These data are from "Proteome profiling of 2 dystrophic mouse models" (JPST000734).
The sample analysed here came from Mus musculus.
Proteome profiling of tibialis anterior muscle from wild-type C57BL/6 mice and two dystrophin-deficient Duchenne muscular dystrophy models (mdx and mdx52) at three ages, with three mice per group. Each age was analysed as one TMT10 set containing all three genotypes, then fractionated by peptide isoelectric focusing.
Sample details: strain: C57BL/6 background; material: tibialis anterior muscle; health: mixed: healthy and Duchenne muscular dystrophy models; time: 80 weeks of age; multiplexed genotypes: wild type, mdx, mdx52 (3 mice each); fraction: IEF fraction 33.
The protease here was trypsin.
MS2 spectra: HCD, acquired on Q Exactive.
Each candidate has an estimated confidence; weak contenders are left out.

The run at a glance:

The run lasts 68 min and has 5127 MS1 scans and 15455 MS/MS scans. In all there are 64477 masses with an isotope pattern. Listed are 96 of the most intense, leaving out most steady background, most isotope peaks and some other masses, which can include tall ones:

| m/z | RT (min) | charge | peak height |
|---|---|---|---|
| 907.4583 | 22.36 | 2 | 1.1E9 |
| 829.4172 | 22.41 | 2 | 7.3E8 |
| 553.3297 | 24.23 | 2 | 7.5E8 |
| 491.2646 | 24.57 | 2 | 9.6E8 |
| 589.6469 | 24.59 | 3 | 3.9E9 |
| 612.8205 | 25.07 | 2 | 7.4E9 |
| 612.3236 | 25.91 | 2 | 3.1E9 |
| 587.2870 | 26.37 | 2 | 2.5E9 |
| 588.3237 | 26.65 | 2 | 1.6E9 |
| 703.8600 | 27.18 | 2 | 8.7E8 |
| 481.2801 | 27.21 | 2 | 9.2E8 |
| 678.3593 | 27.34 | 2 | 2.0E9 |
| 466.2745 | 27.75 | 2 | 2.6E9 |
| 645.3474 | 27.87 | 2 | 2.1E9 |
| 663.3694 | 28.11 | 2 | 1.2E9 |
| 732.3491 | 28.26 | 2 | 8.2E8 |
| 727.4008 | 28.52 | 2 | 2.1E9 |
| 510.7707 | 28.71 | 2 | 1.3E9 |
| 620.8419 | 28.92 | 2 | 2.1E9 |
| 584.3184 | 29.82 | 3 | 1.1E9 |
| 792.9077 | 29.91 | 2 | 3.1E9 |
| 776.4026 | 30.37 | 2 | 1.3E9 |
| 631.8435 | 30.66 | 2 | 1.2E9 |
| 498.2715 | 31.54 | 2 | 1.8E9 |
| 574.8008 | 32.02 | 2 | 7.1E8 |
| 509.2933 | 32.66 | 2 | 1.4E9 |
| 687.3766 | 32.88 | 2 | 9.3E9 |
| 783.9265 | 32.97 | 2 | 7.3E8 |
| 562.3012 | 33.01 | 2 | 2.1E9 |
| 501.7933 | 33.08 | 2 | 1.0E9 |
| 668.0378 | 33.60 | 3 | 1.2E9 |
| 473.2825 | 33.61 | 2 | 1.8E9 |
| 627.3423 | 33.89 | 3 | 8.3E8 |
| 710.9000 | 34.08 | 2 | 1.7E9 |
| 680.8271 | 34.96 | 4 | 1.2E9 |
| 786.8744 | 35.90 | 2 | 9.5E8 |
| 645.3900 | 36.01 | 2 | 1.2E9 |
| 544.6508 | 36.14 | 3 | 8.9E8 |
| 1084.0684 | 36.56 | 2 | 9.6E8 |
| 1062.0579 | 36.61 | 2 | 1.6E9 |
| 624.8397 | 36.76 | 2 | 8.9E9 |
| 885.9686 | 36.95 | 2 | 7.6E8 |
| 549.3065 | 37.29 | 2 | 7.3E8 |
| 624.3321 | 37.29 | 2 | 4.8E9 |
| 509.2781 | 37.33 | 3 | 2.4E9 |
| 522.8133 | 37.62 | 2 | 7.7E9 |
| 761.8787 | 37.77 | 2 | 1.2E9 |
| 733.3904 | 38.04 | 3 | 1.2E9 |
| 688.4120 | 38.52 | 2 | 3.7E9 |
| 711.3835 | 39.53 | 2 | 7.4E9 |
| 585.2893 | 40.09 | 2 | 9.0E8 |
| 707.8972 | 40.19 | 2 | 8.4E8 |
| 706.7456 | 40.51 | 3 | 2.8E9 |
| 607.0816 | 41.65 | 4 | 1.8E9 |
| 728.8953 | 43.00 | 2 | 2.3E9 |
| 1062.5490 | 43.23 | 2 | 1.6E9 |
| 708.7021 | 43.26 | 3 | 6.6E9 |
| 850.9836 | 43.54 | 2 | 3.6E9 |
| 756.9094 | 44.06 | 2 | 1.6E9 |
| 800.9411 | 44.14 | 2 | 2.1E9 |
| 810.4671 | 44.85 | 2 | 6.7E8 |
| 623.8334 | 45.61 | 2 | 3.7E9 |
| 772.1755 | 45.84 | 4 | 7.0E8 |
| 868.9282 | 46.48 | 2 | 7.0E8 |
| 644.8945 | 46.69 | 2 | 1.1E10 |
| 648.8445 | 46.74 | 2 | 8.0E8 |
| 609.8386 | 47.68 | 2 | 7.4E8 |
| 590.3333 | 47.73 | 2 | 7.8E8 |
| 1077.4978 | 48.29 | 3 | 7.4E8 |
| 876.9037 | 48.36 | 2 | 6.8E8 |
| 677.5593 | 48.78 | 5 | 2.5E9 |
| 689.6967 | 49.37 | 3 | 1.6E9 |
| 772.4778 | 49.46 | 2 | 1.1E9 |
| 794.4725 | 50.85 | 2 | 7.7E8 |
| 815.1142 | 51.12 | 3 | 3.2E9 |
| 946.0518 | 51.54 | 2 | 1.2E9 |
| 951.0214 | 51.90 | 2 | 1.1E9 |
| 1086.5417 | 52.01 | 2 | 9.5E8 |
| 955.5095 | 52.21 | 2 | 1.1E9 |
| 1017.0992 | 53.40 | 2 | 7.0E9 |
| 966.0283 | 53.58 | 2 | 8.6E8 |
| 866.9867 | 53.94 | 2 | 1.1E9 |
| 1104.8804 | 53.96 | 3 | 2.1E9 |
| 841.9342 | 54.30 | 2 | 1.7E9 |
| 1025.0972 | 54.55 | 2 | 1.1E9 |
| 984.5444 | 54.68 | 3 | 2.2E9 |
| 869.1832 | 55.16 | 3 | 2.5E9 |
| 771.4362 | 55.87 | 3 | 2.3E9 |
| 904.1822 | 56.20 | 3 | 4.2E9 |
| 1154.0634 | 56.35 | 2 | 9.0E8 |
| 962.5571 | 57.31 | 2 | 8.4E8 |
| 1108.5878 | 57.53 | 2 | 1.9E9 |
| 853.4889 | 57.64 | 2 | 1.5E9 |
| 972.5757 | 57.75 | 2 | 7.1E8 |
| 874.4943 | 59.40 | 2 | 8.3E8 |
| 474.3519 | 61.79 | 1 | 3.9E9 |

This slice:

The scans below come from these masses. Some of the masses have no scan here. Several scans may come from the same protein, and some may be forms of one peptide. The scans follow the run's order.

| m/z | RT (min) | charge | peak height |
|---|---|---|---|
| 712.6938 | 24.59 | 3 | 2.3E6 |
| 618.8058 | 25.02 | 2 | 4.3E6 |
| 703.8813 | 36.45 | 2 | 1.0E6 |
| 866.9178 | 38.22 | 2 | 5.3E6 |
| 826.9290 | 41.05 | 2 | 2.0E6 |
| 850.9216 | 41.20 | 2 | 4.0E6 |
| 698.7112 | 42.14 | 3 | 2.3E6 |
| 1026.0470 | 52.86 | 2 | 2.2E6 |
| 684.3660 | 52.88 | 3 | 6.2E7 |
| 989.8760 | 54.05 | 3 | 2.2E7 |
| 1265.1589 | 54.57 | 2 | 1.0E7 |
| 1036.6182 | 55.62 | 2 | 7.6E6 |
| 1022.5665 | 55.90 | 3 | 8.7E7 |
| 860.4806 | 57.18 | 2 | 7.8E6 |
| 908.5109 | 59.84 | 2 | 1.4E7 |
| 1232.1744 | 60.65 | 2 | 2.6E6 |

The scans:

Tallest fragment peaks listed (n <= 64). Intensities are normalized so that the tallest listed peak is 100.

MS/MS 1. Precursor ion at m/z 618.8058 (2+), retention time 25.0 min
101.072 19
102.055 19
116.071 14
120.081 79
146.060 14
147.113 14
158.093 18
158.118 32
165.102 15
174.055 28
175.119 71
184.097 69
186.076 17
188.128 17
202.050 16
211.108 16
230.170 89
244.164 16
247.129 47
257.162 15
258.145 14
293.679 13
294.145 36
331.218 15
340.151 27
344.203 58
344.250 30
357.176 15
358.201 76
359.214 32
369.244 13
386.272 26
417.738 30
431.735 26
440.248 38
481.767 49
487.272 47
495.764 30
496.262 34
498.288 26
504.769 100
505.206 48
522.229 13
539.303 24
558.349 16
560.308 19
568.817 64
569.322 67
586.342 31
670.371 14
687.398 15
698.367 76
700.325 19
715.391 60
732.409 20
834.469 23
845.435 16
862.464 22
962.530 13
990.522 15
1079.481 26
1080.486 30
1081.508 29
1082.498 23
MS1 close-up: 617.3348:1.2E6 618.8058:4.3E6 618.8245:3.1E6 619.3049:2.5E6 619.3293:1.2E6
Fragment ions:
230.170  whole tag
175.119  y1
569.322  b3-NH3
715.391  b4
505.206  y3-NH3
487.272  b2
359.214  b1
586.342  b3
102.055  immonium E
101.072  immonium Q
158.093  y1-NH3
558.349  a3
331.218  a1
357.176  QVE internal
522.229  y3
ID: (tmt)-EQVEW(diox)ER
Probability correct: 0.85
Runners-up: none found
Protein: Protein enabled homolog (Enah, Q03173)

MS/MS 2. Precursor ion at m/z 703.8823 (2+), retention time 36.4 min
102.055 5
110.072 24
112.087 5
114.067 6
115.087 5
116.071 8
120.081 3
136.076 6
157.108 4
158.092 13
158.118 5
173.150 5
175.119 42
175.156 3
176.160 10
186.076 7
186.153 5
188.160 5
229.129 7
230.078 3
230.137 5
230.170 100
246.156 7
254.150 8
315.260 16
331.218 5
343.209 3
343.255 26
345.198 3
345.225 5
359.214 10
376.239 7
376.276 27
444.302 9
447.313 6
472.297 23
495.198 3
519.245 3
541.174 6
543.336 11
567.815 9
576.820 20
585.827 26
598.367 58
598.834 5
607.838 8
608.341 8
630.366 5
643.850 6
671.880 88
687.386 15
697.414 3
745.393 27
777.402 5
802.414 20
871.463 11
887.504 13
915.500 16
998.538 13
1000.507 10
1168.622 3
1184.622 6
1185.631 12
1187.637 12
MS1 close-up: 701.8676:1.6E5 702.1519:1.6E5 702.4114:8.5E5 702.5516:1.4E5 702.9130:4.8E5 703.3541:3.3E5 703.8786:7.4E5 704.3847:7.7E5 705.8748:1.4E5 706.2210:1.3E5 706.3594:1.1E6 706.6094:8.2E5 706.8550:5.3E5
Fragment ions:
230.170  whole tag
671.880  prec-CH4SO^2
598.367  y6-CH4SO
175.119  y1
745.393  b5
343.255  b1
472.297  b2
802.414  b6
315.260  a1
915.500  b7
158.092  y1-NH3
998.538  b8-CH4SO
887.504  a7
871.463  y9-CH4SO
543.336  b3
1000.507  y10-CH4SO
444.302  a2
229.129  y2-NH3
246.156  y2
112.087  immonium R-NH3
345.225  y3
630.366  b4
102.055  immonium E
157.108  y1-H2O
ID: (tmt)-LEASDGIM(ox)VAR
Probability correct: 0.99
Runners-up: none found
Protein: Pyruvate kinase PKM (Pkm, P52480)

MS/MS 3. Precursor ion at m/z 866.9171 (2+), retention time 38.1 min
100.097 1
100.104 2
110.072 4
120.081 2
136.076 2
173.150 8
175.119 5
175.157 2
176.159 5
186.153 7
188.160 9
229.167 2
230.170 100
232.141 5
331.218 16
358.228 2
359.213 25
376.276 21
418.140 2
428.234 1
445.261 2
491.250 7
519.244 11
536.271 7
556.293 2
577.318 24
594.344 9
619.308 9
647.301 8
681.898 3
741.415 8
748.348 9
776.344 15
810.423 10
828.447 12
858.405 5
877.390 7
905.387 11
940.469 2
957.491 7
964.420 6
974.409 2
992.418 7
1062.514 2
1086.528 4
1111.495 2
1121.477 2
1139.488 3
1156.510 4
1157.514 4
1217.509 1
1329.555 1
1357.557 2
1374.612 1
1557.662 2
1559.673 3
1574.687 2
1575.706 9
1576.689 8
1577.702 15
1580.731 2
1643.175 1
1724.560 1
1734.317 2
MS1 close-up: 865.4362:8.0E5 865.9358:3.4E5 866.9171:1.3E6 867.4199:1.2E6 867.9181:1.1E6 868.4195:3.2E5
Fragment ions:
230.170  whole tag
359.213  b1
577.318  y2-NH3
376.276  y1
331.218  a1
776.344  b4
828.447  y4
905.387  b5
519.244  b2
748.348  a4
594.344  y2
619.308  a3
647.301  b3
741.415  y3
491.250  a2
957.491  y5
992.418  b6
877.390  a5
964.420  a6
858.405  prec-NH3^2
1086.528  y6
1139.488  b7
1121.477  b7-H2O
1111.495  a7
1357.557  b8
974.409  b6-H2O
120.081  immonium F
940.469  y5-NH3
418.140  C(cam)QE internal
1374.612  y8
1329.555  a8
ID: (tmt)-EC(cam)QEESFW(diox)K(tmt)
Probability correct: 0.90
Runners-up: none found
Protein: OCIA domain-containing protein 2 (Ociad2, Q9D8W7)

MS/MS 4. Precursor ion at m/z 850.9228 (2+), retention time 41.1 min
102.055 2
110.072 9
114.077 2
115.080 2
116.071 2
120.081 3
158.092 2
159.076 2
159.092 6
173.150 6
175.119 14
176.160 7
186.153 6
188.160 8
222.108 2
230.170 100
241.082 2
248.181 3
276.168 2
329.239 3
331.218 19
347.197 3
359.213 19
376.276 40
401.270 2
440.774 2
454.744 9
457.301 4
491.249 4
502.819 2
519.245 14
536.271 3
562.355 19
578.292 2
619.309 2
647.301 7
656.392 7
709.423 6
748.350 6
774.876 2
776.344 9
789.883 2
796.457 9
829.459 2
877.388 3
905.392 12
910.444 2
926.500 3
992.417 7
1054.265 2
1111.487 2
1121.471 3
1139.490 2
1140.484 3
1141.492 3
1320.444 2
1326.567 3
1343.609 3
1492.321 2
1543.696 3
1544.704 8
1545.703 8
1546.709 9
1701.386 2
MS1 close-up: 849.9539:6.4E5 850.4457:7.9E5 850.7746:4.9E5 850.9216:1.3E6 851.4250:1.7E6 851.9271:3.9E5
Against scan 3, the neutral mass is about 31.99 Da lighter. The peaks in common include that scan's b1, b2, b3, b4, b5, b6, b7 and y1. Shifted by that mass: that scan's y2 to 562.355, y3 to 709.423, y4 to 796.457.
Fragment ions:
230.170  whole tag
376.276  y1
562.355  y2
359.213  b1
331.218  a1
519.245  b2
905.392  b5
776.344  b4
796.457  y4
454.744  y5-NH3^2
992.417  b6
647.301  b3
159.092  immonium W
709.423  y3
748.350  a4
491.249  a2
120.081  immonium F
877.388  a5
1141.492  b7+2i
1140.484  b7+i
1121.471  b7-H2O
1139.490  b7
619.309  a3
1111.487  a7
102.055  immonium E
ID: (tmt)-EC(cam)QEESFWK(tmt)
Probability correct: 0.99
Runners-up: none found
Protein: OCIA domain-containing protein 2 (Ociad2, Q9D8W7)

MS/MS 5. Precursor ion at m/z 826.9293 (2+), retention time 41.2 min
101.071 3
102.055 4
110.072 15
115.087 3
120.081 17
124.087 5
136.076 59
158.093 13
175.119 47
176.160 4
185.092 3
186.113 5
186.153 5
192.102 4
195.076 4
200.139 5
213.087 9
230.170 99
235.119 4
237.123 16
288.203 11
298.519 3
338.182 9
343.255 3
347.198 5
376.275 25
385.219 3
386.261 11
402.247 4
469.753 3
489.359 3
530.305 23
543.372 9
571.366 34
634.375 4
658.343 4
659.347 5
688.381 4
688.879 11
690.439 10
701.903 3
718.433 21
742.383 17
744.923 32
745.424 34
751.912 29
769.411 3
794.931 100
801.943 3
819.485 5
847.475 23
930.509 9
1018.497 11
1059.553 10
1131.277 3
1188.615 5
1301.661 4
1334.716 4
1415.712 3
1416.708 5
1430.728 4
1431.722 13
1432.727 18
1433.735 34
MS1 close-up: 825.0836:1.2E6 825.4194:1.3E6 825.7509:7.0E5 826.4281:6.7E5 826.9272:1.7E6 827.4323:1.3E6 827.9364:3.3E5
Fragment ions:
794.931  prec-CH4SO^2
230.170  whole tag
175.119  y1
571.366  b2
530.305  y4
847.475  b4
718.433  b3
742.383  y6-CH4SO
120.081  immonium F
158.093  y1-NH3
288.203  y2
1018.497  y8-CH4SO
1059.553  b6-CH4SO
690.439  a3
930.509  b5-CH4SO
543.372  a2
819.485  a4
659.347  y5
102.055  immonium E
402.247  y3
1301.661  b8-CH4SO
385.219  y3-NH3
343.255  b1
101.071  immonium Q
ID: (tmt)-IK(succ)FEM(ox)EQNLR
Probability correct: 0.90
Runners-up: none found
Protein: Keratin, type I cytoskeletal 9 (KRT9, P35527, Homo sapiens) (or a close relative), a common contaminant

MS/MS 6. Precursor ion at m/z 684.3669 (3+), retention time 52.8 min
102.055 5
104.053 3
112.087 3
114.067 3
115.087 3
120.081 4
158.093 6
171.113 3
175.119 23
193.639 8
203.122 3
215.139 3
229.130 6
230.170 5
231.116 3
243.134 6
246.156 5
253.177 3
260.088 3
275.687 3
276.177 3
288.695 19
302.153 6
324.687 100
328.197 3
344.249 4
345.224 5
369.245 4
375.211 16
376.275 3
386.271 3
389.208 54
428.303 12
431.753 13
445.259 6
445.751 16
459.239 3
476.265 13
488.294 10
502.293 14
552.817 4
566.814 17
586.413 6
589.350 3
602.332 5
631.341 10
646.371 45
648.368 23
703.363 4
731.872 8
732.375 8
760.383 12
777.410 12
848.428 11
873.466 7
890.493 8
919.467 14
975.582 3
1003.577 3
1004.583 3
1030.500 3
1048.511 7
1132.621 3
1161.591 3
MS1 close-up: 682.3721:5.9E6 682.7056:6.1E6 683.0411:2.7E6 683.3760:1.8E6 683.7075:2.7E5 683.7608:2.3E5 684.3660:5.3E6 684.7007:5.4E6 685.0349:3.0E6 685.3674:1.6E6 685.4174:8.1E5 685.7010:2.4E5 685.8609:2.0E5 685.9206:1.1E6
Compared with scan 2, the neutral mass is about 644.33 Da heavier. The peaks in common include scan 2's y1, y2 and y3.
Fragment ions:
324.687  b3^2
389.208  b4^2
646.371  y6
175.119  y1
648.368  b3
566.814  b7^2
445.751  b5^2
919.467  y9
502.293  b6^2
476.265  y4
760.383  b4-NH3
777.410  b4
848.428  y8
631.341  b3-NH3
732.375  b11^2+i
193.639  b1^2
731.872  b11^2
890.493  b5
873.466  b5-NH3
1048.511  y10
158.093  y1-NH3
302.153  GIM internal
229.130  y2-NH3
243.134  EI internal
602.332  b8^2
230.170  whole tag
246.156  y2
102.055  immonium E
345.224  y3
703.363  b10^2
120.081  immonium F
104.053  immonium M
112.087  immonium R-NH3
215.139  EI-CO internal
203.122  MV-CO internal
328.197  y3-NH3
1030.500  y10-H2O
260.088  SDG internal
386.271  b1
459.239  y4-NH3
975.582  a6
171.113  GI internal
1132.621  b7
1003.577  b6
1004.583  b6+i
231.116  MV internal
589.350  y5
1161.591  y11
ID: (tmt)-RFDEILEASDGIMVAR
Probability correct: 0.99
Runners-up: none found
Protein: Pyruvate kinase PKM (Pkm, P52480)

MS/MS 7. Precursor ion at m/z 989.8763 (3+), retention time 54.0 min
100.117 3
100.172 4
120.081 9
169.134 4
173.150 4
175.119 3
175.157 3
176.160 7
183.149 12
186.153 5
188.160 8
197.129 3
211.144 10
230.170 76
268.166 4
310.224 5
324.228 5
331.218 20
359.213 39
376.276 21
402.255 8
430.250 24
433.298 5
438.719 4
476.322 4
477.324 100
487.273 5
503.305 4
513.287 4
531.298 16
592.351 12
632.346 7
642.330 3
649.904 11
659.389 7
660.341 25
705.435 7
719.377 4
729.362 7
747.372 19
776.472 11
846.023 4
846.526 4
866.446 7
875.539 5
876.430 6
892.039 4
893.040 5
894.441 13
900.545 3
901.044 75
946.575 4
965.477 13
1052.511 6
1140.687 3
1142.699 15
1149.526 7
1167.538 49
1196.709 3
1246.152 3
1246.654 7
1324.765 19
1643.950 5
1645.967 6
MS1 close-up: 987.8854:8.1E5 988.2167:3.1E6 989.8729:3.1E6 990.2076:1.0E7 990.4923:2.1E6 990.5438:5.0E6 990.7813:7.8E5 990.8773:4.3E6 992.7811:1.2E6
Fragment ions: no assignments
ID: not identified

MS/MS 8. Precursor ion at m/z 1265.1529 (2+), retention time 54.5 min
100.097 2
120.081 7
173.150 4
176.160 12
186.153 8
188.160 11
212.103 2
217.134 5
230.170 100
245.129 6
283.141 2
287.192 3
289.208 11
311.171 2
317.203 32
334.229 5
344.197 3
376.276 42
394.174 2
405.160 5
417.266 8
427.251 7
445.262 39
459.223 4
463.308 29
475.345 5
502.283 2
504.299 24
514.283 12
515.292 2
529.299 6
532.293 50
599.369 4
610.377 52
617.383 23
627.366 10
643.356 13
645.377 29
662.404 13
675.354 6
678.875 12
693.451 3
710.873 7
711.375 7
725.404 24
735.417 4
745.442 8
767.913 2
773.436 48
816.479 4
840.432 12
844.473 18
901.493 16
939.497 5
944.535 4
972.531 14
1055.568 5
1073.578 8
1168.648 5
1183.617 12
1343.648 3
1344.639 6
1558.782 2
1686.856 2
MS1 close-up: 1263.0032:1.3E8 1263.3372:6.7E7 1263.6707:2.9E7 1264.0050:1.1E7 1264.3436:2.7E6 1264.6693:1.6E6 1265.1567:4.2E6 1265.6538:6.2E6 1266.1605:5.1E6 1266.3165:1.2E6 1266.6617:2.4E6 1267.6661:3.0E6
Fragment ions:
230.170  whole tag
610.377  y3
532.293  b3
773.436  b5
376.276  y1
445.262  b2
317.203  b1
645.377  b4
463.308  y2
725.404  y4
504.299  a3
617.383  a4
844.473  b6
901.493  b7
972.531  b8
514.283  b3-H2O
840.432  y5
1183.617  y8
289.208  a1
627.366  b4-H2O
745.442  a5
417.266  a2
1073.578  b9
427.251  b2-H2O
120.081  immonium F
245.129  PF internal
1168.648  b10-H2O
1055.568  b9-H2O
217.134  PF-CO internal
405.160  C(cam)PF internal
939.497  y6
944.535  a8
816.479  a6
459.223  PFVD internal
1343.648  y9
344.197  PFV internal
ID: (tmt)-SQSLQAGATIC(cam)PFVDDFSK(tmt)
Probability correct: 0.99
Runners-up: none found
Protein: Isoform 3 of Titin (Ttn, A2ASS6-3)

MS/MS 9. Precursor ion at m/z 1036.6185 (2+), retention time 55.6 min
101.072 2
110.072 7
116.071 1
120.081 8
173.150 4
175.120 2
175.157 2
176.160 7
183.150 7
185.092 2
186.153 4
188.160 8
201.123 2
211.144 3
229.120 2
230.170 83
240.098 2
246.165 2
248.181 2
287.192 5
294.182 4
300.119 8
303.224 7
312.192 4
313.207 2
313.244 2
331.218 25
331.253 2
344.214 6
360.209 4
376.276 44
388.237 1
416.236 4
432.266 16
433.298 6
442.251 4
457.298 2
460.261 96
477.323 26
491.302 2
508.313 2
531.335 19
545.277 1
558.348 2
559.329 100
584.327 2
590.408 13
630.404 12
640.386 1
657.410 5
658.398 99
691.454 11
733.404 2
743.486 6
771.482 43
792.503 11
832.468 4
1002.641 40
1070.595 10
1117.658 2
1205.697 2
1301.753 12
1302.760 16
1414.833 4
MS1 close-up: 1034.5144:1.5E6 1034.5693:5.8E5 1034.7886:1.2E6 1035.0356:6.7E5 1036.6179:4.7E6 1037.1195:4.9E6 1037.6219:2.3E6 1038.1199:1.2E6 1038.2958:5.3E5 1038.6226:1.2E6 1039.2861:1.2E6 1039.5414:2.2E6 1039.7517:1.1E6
Fragment ions:
559.329  b3
658.398  b4
460.261  b2
230.170  whole tag
376.276  y1
771.482  b5
1002.641  y7
477.323  y2
331.218  b1
531.335  a3
1302.760  y10+i
432.266  a2
590.408  y3
1301.753  y10
630.404  a4
691.454  y4
792.503  y5
1070.595  b8
300.119  PSD internal
183.150  LP-CO internal
303.224  a1
743.486  a5
294.182  PIT-H2O internal
1414.833  y11
442.251  b2-H2O
312.192  PIT internal
211.144  LP internal
201.123  EV-CO internal
1117.658  y8
185.092  PS internal
229.120  EV internal
640.386  b4-H2O
ID: (tmt)-TEVVLPSDPITTLTK(tmt)
Probability correct: 0.99
Runners-up: none found
Protein: Microtubule-associated protein 4 (Map4, P27546)

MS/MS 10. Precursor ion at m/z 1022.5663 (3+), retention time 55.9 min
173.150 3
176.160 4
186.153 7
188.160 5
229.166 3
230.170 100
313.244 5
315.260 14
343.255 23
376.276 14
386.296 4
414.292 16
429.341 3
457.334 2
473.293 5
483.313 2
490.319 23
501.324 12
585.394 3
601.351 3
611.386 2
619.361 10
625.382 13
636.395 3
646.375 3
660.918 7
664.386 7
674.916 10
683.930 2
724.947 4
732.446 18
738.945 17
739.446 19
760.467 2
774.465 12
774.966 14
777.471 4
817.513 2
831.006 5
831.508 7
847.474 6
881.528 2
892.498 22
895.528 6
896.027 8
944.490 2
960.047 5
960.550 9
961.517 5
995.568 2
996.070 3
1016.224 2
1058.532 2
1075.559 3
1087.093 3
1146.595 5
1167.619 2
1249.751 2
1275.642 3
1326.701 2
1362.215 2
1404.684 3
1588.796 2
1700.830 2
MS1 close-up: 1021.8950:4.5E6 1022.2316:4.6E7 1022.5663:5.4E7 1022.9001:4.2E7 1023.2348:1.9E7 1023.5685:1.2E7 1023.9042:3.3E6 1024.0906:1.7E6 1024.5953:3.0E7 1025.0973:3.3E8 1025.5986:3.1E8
Fragment ions:
230.170  whole tag
490.319  y2
343.255  b1
892.498  b6
739.446  b9^2+i
732.446  y4
738.945  b9^2
414.292  b2
774.966  b10^2+i
376.276  y1
315.260  a1
625.382  b7^2
774.465  b10^2
501.324  b3
619.361  y3
674.916  b8^2
960.550  b13^2+i
896.027  b12^2+i
664.386  b4
831.508  b11^2+i
895.528  b12^2
847.474  y5
473.293  y2-NH3
831.006  b11^2
1146.595  y8
961.517  y6
960.047  b13^2
777.471  b5
386.296  a2
636.395  a4
1075.559  y7
1275.642  y9
1087.093  y15^2
1404.684  y10
996.070  b14^2+i
646.375  b4-H2O
429.341  K(tmt)V-CO internal
585.394  K(tmt)VQ internal
601.351  y3-H2O
483.313  b3-H2O
457.334  K(tmt)V internal
1058.532  y7-NH3
995.568  b14^2
1588.796  y12
1249.751  b7
944.490  y6-NH3
1016.224  prec-H2O^3
ID: (tmt)-LASYLDK(tmt)VQALEEANNDLENK(tmt) selected as M+1
Probability correct: 0.90
Runners-up: none found
Protein: Keratin, type I cytoskeletal 9 (KRT9, P35527, Homo sapiens) (or a close relative), a common contaminant

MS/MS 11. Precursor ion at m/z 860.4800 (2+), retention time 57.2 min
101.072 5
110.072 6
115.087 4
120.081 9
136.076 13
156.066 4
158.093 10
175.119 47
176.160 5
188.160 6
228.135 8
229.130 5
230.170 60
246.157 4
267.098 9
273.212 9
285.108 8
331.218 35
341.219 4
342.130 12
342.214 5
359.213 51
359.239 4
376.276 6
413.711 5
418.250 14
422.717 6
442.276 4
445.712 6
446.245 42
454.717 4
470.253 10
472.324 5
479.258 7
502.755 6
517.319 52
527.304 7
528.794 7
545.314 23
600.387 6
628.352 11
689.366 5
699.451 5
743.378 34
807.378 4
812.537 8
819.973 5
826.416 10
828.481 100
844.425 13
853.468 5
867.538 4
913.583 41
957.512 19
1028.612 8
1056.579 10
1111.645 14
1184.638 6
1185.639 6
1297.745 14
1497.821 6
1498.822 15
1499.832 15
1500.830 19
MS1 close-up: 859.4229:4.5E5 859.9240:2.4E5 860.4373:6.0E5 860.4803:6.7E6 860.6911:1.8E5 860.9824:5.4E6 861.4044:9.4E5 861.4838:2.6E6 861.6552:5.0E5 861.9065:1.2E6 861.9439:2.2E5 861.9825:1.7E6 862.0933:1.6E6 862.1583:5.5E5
Fragment ions:
828.481  prec-CH4SO^2
230.170  whole tag
517.319  a3
359.213  b1
175.119  y1
446.245  b2
913.583  y8
331.218  a1
743.378  b5-CH4SO
545.314  b3
957.512  b7-CH4SO
1111.645  y10-CH4SO
1297.745  y12-CH4SO
418.250  a2
844.425  b6-CH4SO
628.352  b4-CH4SO
158.093  y1-NH3
1056.579  b8-CH4SO
1028.612  y9
228.135  VQ internal
812.537  y7
527.304  b3-H2O
1185.639  b9-CH4SO+i
600.387  y5
1184.638  b9-CH4SO
101.072  immonium Q
229.130  y2-NH3
699.451  y6
342.214  y3-NH3
472.324  y4
359.239  y3
807.378  b5
246.157  y2
341.219  LVQ internal
ID: (tmt)-ESVM(ox)DTLVQILAR
Probability correct: 0.99
Runners-up: none found
Protein: Deoxyribonuclease-1-like 1 (Dnase1l1, Q9D7J6)

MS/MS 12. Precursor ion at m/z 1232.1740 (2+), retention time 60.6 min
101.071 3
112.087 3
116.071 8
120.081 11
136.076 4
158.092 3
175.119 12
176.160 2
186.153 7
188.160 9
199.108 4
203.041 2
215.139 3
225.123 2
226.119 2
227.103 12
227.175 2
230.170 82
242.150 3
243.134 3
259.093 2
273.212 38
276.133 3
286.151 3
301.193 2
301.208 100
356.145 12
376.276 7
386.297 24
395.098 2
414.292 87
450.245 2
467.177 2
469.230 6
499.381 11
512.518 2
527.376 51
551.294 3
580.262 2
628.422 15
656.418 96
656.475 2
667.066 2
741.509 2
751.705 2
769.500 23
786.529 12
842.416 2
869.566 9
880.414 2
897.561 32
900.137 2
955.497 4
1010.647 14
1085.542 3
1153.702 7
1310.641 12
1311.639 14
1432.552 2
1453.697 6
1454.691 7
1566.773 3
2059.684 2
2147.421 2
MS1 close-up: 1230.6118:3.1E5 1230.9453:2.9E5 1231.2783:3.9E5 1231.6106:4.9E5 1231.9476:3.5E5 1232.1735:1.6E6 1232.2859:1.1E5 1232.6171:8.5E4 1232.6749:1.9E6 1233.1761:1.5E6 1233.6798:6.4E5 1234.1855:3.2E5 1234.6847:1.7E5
Fragment ions:
301.208  b1
656.418  b4
414.292  b2
230.170  whole tag
527.376  b3
273.212  a1
897.561  b6
386.297  a2
769.500  b5
628.422  a4
1010.647  b7
1311.639  y10+i
1310.641  y10
175.119  y1
227.103  PE internal
356.145  PEE internal
120.081  immonium F
499.381  a3
869.566  a6
1153.702  b8
1454.691  y11+i
469.230  PEEL internal
1453.697  y11
955.497  y7
136.076  immonium Y
199.108  PE-CO internal
1566.773  y12
551.294  y4
242.150  LQ internal
286.151  y2-NH3
243.134  LE internal
215.139  LE-CO internal
101.071  immonium Q
276.133  FQ internal
158.092  y1-NH3
112.087  immonium R-NH3
741.509  a5
450.245  y3
225.123  LE-H2O internal
842.416  y6
227.175  LL internal
259.093  EE internal
ID: (tmt)-ALLELQLE(me)PEELYQTFQR
Probability correct: 0.45
Runners-up: (tmt)-ALLELQLE(me)PEEIYQTFQR [0.45]
These differ only by I and L, which have the same mass.
Protein: Elongation factor 2 (Eef2, P58252)

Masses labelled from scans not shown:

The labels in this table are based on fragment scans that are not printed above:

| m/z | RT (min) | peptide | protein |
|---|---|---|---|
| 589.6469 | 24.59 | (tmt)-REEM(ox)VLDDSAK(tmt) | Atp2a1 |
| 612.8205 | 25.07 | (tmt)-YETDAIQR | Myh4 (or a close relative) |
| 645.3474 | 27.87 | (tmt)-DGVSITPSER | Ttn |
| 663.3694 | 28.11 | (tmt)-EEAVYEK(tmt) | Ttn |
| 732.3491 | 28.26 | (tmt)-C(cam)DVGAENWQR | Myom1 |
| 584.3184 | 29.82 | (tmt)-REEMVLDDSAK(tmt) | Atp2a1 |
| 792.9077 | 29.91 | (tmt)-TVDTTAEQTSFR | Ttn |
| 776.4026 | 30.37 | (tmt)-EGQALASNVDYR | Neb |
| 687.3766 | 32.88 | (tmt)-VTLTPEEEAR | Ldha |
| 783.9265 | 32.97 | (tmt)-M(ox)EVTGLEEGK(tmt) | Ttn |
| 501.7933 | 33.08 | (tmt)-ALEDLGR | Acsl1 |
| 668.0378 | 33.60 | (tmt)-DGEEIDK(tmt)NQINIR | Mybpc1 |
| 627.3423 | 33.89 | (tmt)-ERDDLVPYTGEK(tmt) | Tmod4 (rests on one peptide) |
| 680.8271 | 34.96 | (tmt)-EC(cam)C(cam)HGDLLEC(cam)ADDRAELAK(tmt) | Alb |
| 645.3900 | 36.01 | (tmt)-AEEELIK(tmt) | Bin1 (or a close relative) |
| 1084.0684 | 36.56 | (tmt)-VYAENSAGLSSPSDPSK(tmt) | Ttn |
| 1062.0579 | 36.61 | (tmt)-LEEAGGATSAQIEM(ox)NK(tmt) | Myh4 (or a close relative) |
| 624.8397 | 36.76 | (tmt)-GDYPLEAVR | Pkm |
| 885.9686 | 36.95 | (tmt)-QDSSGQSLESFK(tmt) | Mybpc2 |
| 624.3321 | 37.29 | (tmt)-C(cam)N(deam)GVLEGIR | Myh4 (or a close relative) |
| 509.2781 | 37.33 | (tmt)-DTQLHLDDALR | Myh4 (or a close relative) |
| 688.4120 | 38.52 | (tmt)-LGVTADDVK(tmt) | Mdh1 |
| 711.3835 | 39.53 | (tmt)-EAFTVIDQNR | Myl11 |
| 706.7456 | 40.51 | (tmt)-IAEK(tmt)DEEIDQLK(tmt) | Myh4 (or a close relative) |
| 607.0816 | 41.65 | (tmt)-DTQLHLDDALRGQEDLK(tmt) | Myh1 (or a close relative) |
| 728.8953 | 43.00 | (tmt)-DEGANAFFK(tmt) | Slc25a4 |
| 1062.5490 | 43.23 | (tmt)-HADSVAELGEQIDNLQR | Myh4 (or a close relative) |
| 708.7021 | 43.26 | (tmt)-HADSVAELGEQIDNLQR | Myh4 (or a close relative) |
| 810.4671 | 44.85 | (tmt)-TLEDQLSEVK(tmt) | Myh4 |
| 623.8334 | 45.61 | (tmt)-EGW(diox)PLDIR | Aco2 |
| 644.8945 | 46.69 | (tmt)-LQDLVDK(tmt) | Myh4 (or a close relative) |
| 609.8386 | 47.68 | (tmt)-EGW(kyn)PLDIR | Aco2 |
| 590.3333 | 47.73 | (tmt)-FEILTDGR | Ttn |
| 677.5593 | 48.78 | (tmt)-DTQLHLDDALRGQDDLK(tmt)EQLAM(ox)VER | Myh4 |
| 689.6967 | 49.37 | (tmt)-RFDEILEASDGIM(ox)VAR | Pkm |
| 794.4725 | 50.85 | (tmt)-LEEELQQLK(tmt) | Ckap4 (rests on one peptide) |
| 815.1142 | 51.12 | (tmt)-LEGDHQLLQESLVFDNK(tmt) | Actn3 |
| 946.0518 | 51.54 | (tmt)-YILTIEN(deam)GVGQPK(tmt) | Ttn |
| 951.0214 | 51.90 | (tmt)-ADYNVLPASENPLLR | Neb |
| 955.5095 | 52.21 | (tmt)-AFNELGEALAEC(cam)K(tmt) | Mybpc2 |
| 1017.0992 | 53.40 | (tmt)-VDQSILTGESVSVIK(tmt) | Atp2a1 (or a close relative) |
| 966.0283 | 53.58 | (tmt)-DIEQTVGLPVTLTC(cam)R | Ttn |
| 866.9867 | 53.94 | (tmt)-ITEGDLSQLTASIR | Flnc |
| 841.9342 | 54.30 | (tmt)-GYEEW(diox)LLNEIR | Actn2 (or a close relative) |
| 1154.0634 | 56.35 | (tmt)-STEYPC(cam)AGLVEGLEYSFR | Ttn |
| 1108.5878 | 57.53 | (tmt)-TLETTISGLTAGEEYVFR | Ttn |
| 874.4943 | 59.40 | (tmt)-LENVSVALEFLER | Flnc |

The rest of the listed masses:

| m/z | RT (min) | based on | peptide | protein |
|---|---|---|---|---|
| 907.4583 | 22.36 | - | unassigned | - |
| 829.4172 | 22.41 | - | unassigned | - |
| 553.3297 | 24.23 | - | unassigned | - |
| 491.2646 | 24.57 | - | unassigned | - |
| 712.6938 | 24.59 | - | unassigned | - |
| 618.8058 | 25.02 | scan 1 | (tmt)-EQVEW(diox)ER | Enah |
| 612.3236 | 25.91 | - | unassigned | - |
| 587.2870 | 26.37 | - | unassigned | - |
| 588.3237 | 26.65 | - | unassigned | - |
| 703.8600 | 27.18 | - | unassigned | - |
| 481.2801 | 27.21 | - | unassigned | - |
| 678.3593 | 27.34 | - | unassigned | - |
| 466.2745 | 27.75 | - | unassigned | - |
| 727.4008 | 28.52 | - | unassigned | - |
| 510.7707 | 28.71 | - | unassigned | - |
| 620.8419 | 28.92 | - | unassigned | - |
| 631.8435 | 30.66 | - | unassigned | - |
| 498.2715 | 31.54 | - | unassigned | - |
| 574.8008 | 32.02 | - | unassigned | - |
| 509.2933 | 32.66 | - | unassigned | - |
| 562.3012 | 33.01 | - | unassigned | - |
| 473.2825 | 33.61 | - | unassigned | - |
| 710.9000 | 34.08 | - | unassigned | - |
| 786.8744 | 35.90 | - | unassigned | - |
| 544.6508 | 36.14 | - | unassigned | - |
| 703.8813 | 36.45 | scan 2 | (tmt)-LEASDGIM(ox)VAR | Pkm |
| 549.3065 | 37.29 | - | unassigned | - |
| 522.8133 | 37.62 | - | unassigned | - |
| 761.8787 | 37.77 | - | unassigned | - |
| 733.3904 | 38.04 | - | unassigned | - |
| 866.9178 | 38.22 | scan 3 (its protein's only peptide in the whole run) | (tmt)-EC(cam)QEESFW(diox)K(tmt) | Ociad2 (rests on one peptide) |
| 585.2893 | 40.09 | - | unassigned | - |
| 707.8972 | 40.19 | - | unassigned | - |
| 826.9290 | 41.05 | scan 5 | (tmt)-IK(succ)FEM(ox)EQNLR | KRT9 of Homo sapiens (or a close relative), a contaminant |
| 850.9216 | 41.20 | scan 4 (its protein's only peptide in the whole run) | (tmt)-EC(cam)QEESFWK(tmt) | Ociad2 (rests on one peptide) |
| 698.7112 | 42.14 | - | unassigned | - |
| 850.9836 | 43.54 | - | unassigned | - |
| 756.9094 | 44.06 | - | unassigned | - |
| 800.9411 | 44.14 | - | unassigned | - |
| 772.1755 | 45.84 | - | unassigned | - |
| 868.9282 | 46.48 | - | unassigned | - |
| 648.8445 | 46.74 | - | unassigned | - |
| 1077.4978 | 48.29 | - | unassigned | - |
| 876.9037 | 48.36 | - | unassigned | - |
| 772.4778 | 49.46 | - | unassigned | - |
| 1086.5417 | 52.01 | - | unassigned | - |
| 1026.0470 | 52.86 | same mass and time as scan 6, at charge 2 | (tmt)-RFDEILEASDGIMVAR | Pkm |
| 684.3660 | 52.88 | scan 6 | (tmt)-RFDEILEASDGIMVAR | Pkm |
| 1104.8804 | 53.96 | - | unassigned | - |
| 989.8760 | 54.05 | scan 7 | unassigned | - |
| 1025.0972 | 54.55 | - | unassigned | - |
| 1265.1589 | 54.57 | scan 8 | (tmt)-SQSLQAGATIC(cam)PFVDDFSK(tmt) | Ttn |
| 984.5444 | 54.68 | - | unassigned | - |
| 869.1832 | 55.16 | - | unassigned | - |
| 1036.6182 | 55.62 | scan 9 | (tmt)-TEVVLPSDPITTLTK(tmt) | Map4 |
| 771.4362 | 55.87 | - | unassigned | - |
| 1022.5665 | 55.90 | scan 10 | (tmt)-LASYLDK(tmt)VQALEEANNDLENK(tmt) selected as M+1 | KRT9 of Homo sapiens (or a close relative), a contaminant |
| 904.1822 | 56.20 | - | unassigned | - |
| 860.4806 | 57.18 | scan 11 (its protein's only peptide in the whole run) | (tmt)-ESVM(ox)DTLVQILAR | Dnase1l1 (rests on one peptide) |
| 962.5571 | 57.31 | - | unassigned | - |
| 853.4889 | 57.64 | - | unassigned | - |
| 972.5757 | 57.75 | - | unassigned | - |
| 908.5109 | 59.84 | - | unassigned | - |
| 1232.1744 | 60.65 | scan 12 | (tmt)-ALLELQLE(me)PEELYQTFQR (I or L uncertain) | Eef2 |
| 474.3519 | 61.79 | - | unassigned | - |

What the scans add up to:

- Scans 2 and 6: 2 peptides of Pyruvate kinase PKM (Pkm, P52480). These scans cover residues 279-294 of its 531 residues.
- Scans 5 and 10: 2 peptides of Keratin, type I cytoskeletal 9 (KRT9, P35527, Homo sapiens), a common contaminant. These scans cover residues 164-184 and 241-250 of its 623 residues.